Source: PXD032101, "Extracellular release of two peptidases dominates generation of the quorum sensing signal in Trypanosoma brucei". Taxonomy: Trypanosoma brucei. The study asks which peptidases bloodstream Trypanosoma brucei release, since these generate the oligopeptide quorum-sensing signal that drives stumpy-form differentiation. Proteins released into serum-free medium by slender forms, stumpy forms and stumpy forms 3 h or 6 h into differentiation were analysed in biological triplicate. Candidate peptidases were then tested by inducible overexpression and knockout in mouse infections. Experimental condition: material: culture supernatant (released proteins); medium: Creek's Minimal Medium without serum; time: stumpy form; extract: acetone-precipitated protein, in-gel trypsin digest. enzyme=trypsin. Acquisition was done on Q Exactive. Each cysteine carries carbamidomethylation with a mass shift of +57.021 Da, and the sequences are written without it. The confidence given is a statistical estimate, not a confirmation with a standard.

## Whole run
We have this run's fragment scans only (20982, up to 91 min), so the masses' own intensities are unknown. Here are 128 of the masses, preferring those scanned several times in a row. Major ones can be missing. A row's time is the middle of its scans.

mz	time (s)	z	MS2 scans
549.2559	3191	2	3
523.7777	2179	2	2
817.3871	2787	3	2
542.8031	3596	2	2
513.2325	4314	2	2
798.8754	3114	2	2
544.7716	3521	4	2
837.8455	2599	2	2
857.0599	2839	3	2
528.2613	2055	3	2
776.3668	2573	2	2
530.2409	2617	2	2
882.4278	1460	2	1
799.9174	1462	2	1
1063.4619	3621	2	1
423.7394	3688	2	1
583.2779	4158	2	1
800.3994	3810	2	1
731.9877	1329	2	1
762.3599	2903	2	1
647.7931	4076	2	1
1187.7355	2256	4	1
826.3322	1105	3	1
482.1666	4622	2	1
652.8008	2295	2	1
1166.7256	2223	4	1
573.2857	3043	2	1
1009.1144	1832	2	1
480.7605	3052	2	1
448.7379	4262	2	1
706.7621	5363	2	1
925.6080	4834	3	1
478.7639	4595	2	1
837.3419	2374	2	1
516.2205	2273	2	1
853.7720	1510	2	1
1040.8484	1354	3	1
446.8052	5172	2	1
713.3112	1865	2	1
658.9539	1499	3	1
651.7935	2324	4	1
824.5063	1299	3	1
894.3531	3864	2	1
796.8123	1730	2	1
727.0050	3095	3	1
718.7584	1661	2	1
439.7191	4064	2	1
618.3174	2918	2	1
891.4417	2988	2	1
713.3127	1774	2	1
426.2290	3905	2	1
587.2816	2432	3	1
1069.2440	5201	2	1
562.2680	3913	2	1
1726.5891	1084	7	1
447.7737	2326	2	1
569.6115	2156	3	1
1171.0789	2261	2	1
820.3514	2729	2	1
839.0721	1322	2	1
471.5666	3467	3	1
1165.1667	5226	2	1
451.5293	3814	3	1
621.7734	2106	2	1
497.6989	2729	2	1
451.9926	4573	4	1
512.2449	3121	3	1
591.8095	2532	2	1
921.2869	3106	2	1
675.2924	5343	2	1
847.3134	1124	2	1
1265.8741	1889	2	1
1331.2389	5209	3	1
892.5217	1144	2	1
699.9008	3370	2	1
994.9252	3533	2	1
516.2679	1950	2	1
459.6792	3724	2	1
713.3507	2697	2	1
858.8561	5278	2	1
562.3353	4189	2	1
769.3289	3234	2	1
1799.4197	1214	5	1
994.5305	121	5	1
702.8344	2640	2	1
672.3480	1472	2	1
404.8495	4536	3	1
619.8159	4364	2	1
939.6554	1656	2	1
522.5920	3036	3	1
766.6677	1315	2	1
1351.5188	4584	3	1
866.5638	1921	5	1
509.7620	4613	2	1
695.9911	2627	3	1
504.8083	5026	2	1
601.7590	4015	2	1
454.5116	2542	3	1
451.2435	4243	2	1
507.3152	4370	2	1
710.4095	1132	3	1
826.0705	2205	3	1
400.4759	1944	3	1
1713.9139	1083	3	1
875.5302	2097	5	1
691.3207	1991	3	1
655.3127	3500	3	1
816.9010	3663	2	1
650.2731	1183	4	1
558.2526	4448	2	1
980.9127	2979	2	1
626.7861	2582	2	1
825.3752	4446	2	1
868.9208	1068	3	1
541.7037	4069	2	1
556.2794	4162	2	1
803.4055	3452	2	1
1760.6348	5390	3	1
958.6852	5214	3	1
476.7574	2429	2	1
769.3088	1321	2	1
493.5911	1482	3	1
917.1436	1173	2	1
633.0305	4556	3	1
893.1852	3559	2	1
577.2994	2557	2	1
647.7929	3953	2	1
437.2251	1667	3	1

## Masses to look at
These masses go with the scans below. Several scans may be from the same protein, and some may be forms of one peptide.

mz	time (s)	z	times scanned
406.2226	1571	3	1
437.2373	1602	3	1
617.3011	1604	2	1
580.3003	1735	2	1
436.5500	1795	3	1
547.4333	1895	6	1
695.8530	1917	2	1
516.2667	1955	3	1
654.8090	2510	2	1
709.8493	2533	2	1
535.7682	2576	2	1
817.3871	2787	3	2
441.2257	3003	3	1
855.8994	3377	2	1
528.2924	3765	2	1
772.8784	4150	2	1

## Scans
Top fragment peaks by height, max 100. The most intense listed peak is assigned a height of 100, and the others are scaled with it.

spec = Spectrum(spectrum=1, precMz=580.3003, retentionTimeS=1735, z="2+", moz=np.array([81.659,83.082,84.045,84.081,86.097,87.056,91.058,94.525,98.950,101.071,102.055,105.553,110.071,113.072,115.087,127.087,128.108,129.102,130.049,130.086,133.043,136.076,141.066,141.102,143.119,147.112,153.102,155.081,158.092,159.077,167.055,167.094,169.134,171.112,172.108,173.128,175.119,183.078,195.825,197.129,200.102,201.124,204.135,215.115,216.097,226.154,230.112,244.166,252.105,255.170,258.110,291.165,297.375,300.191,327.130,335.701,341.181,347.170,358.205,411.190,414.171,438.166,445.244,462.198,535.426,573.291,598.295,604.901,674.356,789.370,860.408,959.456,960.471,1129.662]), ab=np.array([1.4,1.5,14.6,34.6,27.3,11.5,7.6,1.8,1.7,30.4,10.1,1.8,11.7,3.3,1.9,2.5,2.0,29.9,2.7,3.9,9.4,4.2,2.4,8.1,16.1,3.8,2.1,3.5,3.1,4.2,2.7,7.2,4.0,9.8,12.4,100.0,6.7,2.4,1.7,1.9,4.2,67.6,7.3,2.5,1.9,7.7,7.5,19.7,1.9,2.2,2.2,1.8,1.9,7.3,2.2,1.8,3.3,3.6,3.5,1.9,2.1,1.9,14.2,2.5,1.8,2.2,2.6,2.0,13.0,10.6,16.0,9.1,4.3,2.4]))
Hits: {"SLVADTQSNPK": "high, 99%"}
Peak assignments: {"147.112": "y1", "244.166": "y2", "358.205": "y3", "445.244": "y4", "573.291": "y5", "674.356": "y6", "789.370": "y7", "860.408": "y8", "201.124": "b2", "300.191": "b3", "129.102": "y1-H2O", "130.086": "y1-NH3", "226.154": "y2-H2O", "341.181": "y3-NH3", "173.128": "a2", "143.119": "internal VA-CO", "171.112": "internal VA", "216.097": "internal QS", "230.112": "internal TQ", "84.045": "immonium Q-NH3", "84.081": "immonium K-NH3", "86.097": "immonium L/I", "87.056": "immonium N", "101.071": "immonium Q"}

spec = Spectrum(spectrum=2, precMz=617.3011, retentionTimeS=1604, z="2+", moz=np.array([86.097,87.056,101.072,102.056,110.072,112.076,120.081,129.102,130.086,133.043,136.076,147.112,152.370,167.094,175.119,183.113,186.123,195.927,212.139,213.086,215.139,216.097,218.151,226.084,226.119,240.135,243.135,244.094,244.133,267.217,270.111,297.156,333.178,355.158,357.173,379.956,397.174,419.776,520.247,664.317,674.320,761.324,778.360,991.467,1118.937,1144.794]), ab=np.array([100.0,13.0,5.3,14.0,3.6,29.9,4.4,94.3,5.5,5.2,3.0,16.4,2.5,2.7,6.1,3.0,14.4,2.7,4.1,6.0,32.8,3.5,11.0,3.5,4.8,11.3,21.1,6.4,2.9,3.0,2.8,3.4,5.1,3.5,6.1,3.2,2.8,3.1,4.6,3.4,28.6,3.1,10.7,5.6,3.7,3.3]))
Hits: {"IENVNTTEDAK": "high, 99%"}
Peak assignments: {"147.112": "y1", "218.151": "y2", "333.178": "y3", "664.317": "y6", "778.360": "y7", "991.467": "y9", "243.135": "b2", "357.173": "b3", "129.102": "y1-H2O", "130.086": "y1-NH3", "761.324": "y7-NH3", "215.139": "a2", "216.097": "internal NT", "226.084": "internal EN-H2O", "244.094": "internal EN", "86.097": "immonium L/I", "87.056": "immonium N", "102.056": "immonium E"}

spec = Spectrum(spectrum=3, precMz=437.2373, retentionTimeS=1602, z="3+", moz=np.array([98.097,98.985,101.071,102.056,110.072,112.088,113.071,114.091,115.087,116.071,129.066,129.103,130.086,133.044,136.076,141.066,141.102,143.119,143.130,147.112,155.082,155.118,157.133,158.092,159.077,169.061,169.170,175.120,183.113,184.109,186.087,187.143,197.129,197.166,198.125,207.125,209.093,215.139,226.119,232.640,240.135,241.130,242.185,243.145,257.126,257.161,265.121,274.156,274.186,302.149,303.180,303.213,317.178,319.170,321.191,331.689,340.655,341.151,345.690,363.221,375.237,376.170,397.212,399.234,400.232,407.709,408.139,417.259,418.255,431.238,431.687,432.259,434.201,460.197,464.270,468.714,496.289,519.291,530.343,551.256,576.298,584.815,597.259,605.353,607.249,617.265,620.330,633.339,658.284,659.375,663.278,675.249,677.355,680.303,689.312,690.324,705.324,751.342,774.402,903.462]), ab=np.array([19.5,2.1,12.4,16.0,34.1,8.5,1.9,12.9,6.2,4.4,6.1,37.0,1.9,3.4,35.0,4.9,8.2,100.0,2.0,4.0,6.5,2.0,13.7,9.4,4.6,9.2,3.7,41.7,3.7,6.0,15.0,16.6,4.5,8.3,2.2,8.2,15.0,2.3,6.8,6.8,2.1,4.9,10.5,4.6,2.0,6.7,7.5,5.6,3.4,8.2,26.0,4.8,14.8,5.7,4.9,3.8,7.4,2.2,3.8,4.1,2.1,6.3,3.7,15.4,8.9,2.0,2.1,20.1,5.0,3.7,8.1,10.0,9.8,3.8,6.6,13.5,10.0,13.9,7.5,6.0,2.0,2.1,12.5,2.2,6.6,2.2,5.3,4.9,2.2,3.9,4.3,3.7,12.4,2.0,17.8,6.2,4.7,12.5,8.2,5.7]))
Hits: {"[Formyl]-ITRPHGTSGTVR": "medium, 75%"}
Peak assignments: {"175.120": "y1", "274.186": "y2", "375.237": "y3", "432.259": "y4", "519.291": "y5", "620.330": "y6", "677.355": "y7", "407.709": "y8++", "584.815": "y11++", "399.234": "b3", "496.289": "b4", "633.339": "b5", "317.178": "b5++", "345.690": "b6++", "158.092": "y1-NH3", "257.161": "y2-NH3", "576.298": "y11-NH3++", "240.135": "b4-NH3++", "774.402": "b7-NH3", "114.091": "a1", "215.139": "a2", "605.353": "a5", "431.238": "prec-H2O+++", "110.072": "immonium H", "112.088": "immonium R-NH3"}

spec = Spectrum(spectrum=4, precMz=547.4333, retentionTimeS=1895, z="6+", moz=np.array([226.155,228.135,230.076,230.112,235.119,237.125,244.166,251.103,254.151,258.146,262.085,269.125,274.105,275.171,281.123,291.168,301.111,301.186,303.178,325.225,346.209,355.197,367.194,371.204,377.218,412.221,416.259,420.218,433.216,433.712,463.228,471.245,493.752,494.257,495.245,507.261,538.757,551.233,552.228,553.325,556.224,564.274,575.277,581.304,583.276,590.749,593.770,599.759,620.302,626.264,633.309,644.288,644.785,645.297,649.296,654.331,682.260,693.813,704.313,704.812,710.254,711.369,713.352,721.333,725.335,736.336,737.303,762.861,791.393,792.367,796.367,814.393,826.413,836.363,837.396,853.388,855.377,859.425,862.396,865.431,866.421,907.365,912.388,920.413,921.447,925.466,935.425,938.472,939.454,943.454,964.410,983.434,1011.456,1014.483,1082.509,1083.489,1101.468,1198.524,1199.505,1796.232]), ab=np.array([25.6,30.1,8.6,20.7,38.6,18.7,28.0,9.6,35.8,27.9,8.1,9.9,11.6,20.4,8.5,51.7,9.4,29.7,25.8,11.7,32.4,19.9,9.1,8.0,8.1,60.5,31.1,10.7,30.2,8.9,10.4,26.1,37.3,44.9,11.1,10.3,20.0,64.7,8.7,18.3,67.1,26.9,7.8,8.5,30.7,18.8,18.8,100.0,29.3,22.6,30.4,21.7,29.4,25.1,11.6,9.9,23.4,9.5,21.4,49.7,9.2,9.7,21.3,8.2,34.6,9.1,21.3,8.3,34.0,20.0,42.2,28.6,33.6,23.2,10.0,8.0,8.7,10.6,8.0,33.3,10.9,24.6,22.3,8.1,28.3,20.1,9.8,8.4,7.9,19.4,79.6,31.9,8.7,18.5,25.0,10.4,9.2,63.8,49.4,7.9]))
Hits: not identified

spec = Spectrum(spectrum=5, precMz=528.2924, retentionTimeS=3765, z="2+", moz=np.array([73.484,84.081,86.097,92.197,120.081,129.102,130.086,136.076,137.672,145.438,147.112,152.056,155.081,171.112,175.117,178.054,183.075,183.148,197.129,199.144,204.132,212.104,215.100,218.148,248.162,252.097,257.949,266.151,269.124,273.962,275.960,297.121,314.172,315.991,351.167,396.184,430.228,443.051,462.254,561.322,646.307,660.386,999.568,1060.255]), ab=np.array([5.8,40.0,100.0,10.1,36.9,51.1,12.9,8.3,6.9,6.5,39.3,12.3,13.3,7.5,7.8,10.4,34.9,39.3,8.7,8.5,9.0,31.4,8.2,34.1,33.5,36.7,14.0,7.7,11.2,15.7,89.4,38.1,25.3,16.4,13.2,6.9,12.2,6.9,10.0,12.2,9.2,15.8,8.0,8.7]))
Hits: {"[Formyl]-GPNVVVDVTK": "fairly high, 85%"}
Peak assignments: {"147.112": "y1", "248.162": "y2", "462.254": "y4", "561.322": "y5", "660.386": "y6", "183.075": "b2", "297.121": "b3", "396.184": "b4", "129.102": "y1-H2O", "130.086": "y1-NH3", "155.081": "a2", "269.124": "a3", "314.172": "internal VVD", "84.081": "immonium K-NH3"}

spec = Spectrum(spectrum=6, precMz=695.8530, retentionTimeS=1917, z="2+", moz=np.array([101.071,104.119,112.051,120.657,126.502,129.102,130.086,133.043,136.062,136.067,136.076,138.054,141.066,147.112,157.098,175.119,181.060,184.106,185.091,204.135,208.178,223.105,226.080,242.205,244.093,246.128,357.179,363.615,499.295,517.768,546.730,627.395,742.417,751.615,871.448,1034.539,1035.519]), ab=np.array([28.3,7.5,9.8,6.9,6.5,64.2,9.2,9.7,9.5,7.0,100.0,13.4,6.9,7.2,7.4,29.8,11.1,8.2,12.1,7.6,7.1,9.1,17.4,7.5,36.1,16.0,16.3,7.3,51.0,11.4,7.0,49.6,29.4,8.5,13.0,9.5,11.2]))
Hits: {"QDLYEDKPVQR": "high, 99%"}
Peak assignments: {"175.119": "y1", "499.295": "y4", "627.395": "y5", "742.417": "y6", "1034.539": "y8", "517.768": "y8++", "244.093": "b2", "357.179": "b3", "226.080": "b2-H2O", "101.071": "a1", "136.076": "immonium Y"}

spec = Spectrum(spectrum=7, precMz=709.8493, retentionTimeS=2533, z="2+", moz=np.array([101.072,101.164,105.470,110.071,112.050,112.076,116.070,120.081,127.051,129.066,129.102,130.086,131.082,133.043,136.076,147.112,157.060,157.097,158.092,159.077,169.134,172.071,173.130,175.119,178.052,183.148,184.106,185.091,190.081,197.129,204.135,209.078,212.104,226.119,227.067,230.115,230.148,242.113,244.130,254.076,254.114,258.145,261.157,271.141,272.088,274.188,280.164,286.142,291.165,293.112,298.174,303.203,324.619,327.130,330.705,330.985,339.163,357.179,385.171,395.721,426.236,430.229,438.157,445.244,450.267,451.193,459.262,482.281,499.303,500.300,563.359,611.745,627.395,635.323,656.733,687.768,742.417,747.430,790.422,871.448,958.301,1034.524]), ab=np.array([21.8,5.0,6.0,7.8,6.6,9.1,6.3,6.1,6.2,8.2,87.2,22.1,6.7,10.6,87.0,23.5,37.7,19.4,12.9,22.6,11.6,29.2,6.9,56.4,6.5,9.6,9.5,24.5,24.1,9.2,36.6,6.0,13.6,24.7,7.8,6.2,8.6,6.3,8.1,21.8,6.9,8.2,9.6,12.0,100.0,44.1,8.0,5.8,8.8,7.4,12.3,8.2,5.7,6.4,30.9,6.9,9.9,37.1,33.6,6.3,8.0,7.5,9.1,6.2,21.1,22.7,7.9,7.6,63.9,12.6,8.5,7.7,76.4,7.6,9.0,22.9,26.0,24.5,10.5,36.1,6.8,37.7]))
Against scan 6, the neutral mass is about 27.99 Da heavier. The peaks in common include that scan's y1, y4, y5, y6 and y8. Shifted by that mass: that scan's b2 to 272.088, b3 to 385.171.
Hits: {"[Formyl]-QDLYEDKPVQR": "fairly high, 90%"}
Peak assignments: {"175.119": "y1", "499.303": "y4", "627.395": "y5", "742.417": "y6", "871.448": "y7", "1034.524": "y8", "157.060": "b1", "272.088": "b2", "385.171": "b3", "158.092": "y1-NH3", "482.281": "y4-NH3", "254.076": "b2-H2O", "129.066": "a1", "357.179": "a3", "169.134": "internal PV-CO", "197.129": "internal PV", "244.130": "internal DK", "293.112": "internal YE", "101.072": "immonium Q", "136.076": "immonium Y"}

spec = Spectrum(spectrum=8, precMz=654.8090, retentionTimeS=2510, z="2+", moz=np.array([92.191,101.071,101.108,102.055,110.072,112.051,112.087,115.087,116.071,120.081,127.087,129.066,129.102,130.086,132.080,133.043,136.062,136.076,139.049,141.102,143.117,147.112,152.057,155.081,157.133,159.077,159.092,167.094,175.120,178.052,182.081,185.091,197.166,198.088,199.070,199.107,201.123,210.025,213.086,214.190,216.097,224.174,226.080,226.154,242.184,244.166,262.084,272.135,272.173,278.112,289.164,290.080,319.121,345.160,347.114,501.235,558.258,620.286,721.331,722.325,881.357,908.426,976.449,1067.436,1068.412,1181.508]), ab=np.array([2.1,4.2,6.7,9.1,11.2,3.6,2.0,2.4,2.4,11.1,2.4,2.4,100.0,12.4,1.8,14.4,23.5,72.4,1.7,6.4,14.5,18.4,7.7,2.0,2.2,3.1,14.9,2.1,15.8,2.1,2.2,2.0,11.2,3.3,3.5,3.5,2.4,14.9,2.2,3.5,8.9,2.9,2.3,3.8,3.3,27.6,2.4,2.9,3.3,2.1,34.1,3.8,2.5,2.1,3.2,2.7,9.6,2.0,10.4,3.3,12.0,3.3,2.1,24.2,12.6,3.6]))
Hits: {"KIWCYGPDNR": "high, 99%"}
Peak assignments: {"175.120": "y1", "289.164": "y2", "501.235": "y4", "558.258": "y5", "721.331": "y6", "881.357": "y7", "1067.436": "y8", "242.184": "b2", "272.135": "y2-NH3", "224.174": "b2-H2O", "101.108": "a1", "214.190": "a2", "112.087": "immonium R-NH3", "133.043": "immonium C(cam)", "136.076": "immonium Y", "159.092": "immonium W"}

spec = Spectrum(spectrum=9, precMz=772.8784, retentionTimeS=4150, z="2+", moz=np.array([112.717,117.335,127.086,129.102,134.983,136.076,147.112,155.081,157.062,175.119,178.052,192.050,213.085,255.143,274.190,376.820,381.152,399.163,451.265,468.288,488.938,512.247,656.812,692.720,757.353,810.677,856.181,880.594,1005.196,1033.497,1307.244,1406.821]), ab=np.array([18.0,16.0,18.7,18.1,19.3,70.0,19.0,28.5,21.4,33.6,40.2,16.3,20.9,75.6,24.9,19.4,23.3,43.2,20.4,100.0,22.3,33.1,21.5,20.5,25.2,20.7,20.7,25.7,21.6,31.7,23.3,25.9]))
Hits: {"[Formyl]-QQNLYLCEPPVR": "fairly high, 90%"}
Peak assignments: {"175.119": "y1", "274.190": "y2", "468.288": "y4", "757.353": "y6", "1033.497": "y8", "157.062": "b1", "399.163": "b3", "512.247": "b4", "451.265": "y4-NH3", "381.152": "b3-H2O", "136.076": "immonium Y"}

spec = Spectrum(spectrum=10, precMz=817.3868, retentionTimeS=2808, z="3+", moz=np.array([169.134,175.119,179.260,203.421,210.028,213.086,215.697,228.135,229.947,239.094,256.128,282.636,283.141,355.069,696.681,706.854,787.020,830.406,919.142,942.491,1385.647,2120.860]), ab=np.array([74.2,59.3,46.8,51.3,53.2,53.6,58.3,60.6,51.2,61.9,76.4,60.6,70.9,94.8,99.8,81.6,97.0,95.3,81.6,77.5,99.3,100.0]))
Hits: unknown

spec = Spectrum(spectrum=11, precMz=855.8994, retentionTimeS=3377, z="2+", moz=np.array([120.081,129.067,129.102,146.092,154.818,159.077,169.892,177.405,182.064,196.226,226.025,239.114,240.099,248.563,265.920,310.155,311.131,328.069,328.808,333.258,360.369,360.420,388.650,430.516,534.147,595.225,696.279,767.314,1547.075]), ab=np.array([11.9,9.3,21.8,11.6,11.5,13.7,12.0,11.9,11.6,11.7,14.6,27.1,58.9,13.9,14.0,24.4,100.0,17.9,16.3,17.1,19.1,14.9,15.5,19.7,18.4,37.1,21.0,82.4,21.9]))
Hits: {"QQALADGFIATCCQK": "low, 60%"}
Peak assignments: {"595.225": "y4", "696.279": "y5", "767.314": "y6", "129.102": "y1-H2O", "239.114": "b2-H2O", "240.099": "b2-NH3", "310.155": "b3-H2O", "311.131": "b3-NH3", "120.081": "immonium F"}

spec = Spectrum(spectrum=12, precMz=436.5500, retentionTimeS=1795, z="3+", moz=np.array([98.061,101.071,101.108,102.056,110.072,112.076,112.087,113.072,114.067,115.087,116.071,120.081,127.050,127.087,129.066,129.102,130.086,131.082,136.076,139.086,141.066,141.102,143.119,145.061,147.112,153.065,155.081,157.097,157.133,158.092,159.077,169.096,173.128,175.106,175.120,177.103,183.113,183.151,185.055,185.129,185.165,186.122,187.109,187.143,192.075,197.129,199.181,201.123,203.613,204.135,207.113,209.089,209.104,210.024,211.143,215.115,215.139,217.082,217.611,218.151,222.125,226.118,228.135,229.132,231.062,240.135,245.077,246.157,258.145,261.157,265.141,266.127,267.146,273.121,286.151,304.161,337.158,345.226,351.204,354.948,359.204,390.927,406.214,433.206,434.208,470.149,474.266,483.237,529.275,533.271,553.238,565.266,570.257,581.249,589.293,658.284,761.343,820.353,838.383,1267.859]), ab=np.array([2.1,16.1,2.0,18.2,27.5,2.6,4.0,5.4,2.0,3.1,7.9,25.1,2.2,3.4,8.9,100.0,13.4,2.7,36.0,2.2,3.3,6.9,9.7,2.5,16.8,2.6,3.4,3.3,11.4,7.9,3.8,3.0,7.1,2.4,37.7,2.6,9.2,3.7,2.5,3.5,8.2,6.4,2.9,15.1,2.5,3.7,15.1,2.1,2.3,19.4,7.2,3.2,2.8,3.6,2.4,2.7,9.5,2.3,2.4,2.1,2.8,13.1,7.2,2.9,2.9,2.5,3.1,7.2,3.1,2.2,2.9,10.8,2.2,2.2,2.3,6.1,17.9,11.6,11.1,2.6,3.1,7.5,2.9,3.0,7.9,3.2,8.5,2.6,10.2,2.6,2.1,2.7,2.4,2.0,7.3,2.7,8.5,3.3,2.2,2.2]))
Hits: {"AHGAPLGDDEVAR": "high, 99%"}
Peak assignments: {"175.120": "y1", "246.157": "y2", "345.226": "y3", "474.266": "y4", "589.293": "y5", "761.343": "y7", "209.104": "b2", "266.127": "b3", "337.158": "b4", "434.208": "b5", "217.611": "b5++", "158.092": "y1-NH3", "229.132": "y2-NH3", "226.118": "internal GAP", "102.056": "immonium E", "110.072": "immonium H", "112.087": "immonium R-NH3"}

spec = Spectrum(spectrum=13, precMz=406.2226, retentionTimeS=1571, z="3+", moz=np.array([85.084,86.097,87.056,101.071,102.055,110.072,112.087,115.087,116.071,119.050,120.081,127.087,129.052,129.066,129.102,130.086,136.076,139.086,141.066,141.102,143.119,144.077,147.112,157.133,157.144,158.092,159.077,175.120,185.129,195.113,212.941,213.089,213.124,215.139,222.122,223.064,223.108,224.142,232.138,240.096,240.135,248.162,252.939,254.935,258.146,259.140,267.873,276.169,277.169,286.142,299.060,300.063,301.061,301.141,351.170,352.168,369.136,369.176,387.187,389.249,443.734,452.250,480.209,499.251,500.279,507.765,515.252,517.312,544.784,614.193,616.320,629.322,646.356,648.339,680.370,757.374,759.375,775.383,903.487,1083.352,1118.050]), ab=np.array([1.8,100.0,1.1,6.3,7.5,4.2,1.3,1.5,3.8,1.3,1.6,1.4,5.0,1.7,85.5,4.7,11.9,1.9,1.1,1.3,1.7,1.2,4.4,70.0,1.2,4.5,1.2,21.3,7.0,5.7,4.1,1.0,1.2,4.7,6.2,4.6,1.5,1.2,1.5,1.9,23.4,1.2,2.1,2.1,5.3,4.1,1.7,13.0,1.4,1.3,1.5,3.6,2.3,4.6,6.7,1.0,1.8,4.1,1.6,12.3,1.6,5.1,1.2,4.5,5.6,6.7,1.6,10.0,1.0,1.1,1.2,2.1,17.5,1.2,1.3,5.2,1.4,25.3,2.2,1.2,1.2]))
Hits: {"AIEKEEQLTR": "high, 99%"}
Peak assignments: {"175.120": "y1", "276.169": "y2", "389.249": "y3", "517.312": "y4", "646.356": "y5", "775.383": "y6", "903.487": "y7", "452.250": "y7++", "185.129": "b2", "158.092": "y1-NH3", "259.140": "y2-NH3", "500.279": "y4-NH3", "629.322": "y5-NH3", "757.374": "y6-H2O", "443.734": "y7-NH3++", "507.765": "y8-H2O++", "213.124": "b4-NH3++", "157.133": "a2", "215.139": "internal LT", "240.135": "internal EK-H2O", "258.146": "internal EK", "369.176": "internal EKE-H2O", "387.187": "internal EKE", "86.097": "immonium L/I", "101.071": "immonium Q", "102.055": "immonium E", "112.087": "immonium R-NH3"}

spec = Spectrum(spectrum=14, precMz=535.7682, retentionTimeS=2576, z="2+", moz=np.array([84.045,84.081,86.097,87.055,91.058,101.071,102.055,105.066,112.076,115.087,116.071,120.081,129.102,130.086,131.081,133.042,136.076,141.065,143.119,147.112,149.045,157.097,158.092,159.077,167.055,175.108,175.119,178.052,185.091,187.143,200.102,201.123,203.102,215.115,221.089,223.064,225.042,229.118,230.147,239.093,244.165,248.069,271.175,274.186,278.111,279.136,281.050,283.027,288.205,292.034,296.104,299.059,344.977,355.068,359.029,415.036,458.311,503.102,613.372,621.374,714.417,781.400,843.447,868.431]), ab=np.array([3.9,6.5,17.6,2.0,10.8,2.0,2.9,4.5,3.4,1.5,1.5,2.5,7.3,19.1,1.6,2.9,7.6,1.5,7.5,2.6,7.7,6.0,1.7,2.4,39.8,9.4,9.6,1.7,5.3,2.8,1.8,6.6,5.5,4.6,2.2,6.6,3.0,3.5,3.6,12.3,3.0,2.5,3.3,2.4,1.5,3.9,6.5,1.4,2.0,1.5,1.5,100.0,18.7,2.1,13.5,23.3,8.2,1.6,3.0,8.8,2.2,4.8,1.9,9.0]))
Hits: {"TTSCYGIIR": "high, 99%"}
Peak assignments: {"175.119": "y1", "288.205": "y2", "458.311": "y4", "621.374": "y5", "781.400": "y6", "868.431": "y7", "203.102": "b2", "158.092": "y1-NH3", "271.175": "y2-NH3", "185.091": "b2-H2O", "175.108": "a2", "86.097": "immonium L/I", "133.042": "immonium C(cam)", "136.076": "immonium Y"}

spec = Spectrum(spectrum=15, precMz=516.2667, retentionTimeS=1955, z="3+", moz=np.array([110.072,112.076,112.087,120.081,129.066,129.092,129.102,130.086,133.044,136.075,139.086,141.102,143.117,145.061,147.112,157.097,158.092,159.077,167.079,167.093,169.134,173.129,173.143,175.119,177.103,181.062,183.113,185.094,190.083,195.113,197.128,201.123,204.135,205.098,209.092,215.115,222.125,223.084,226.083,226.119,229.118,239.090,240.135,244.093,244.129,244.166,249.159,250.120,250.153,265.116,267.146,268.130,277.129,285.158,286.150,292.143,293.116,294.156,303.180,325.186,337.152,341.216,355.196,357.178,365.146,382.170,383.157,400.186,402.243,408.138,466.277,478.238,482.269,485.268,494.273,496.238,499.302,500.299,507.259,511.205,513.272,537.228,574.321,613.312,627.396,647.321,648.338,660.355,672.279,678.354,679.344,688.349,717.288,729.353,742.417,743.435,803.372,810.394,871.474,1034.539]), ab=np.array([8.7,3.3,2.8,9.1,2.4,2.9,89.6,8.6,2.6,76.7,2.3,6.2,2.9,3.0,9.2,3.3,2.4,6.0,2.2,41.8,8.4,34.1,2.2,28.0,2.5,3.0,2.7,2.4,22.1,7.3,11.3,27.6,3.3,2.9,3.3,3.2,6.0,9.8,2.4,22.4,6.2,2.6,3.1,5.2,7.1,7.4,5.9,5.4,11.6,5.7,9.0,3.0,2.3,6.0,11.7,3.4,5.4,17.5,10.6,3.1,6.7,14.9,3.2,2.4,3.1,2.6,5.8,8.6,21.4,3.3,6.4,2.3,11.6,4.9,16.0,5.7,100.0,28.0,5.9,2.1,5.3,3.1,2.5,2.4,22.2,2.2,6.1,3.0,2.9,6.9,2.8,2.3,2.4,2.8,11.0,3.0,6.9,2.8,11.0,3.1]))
Relative to scan 7, this peptide measures about 128.09 Da heavier. Recurring here: scan 7's y1, y4, y5, y6 and y8. Shifted by that mass: that scan's b1 to 285.158 (b2 here), b2 to 400.186 (b3 here), b3 to 513.272 (b4 here).
Hits: {"[Formyl]-KQDLYEDKPVQR": "fairly high, 85%"}
Peak assignments: {"175.119": "y1", "303.180": "y2", "402.243": "y3", "499.302": "y4", "250.153": "y4++", "627.396": "y5", "742.417": "y6", "871.474": "y7", "1034.539": "y8", "574.321": "y9++", "157.097": "b1", "285.158": "b2", "400.186": "b3", "513.272": "b4", "158.092": "y1-NH3", "286.150": "y2-NH3", "482.269": "y4-NH3", "267.146": "b2-H2O", "268.130": "b2-NH3", "382.170": "b3-H2O", "383.157": "b3-NH3", "496.238": "b4-NH3", "129.102": "a1", "169.134": "internal PV-CO", "197.128": "internal PV", "201.123": "internal DL-CO", "229.118": "internal DL", "244.093": "internal QD", "244.129": "internal DK", "293.116": "internal YE", "357.178": "internal QDL", "112.087": "immonium R-NH3", "136.075": "immonium Y"}

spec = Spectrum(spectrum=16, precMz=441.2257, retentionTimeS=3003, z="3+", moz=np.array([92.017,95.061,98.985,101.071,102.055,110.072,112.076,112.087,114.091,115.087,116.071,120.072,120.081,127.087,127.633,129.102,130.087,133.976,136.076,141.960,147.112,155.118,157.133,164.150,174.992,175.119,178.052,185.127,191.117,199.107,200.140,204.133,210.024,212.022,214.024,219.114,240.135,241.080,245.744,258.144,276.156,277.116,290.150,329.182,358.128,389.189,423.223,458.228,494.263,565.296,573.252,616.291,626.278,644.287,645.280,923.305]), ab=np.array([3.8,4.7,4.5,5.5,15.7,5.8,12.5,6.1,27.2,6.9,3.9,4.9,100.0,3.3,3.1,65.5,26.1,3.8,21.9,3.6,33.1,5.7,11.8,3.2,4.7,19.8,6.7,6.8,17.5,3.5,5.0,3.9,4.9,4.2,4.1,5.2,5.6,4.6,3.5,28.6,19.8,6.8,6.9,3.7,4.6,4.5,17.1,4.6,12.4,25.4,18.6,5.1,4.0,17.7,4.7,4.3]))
Hits: {"KAEEDALAAFEK": "high, 99%"}
Peak assignments: {"147.112": "y1", "276.156": "y2", "423.223": "y3", "494.263": "y4", "565.296": "y5", "200.140": "b2", "329.182": "b3", "458.228": "b4", "573.252": "b5", "644.287": "b6", "129.102": "y1-H2O", "130.087": "y1-NH3", "258.144": "y2-H2O", "626.278": "b6-H2O", "616.291": "a6", "157.133": "internal AL-CO", "185.127": "internal AL", "191.117": "internal AF-CO", "219.114": "internal AF", "290.150": "internal AAF", "102.055": "immonium E", "120.081": "immonium F"}

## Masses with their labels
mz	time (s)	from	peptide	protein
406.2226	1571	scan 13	AIEKEEQLTR	SET domain-containing protein (Q38DZ4)
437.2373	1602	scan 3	[Formyl]-ITRPHGTSGTVR (uncertain)	Tb04.1H19.150, if the peptide is right
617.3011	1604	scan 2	IENVNTTEDAK	Tb04.1H19.150
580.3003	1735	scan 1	SLVADTQSNPK	SET domain-containing protein (Q38DZ4)
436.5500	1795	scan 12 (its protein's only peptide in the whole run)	AHGAPLGDDEVAR	Tb08.11J15.550 (rests on one peptide)
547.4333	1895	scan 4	unknown	-
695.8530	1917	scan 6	QDLYEDKPVQR	Elongation factor 2 (Q38BE4)
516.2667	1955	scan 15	[Formyl]-KQDLYEDKPVQR	Elongation factor 2 (Q38BE4)
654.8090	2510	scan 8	KIWCYGPDNR	Elongation factor 2 (Q38BE4)
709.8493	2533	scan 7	[Formyl]-QDLYEDKPVQR	Elongation factor 2 (Q38BE4)
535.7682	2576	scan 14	TTSCYGIIR	SET domain-containing protein (Q38DZ4)
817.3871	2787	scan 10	unknown	-
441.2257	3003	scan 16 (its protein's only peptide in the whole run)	KAEEDALAAFEK	Tb08.10K10.160 (rests on one peptide)
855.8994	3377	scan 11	QQALADGFIATCCQK (uncertain)	SET domain-containing protein (Q38DZ4), if the peptide is right
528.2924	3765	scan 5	[Formyl]-GPNVVVDVTK	Elongation factor 2 (Q38BE4)
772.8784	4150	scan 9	[Formyl]-QQNLYLCEPPVR	SET domain-containing protein (Q38DZ4)

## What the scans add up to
- Scans 1, 9, 13 and 14: 4 peptides of SET domain-containing protein (Tb09.211.1620, Q38DZ4). These scans cover residues 205-214, 233-241, 857-867 and 1272-1283 of its 1449 residues. Scan 11 may belong here too.
- Scans 5, 6, 7, 8 and 15: 4 peptides of Elongation factor 2 (Tb10.70.2650, Q38BE4). These scans cover residues 423-434 and 636-655 of its 846 residues.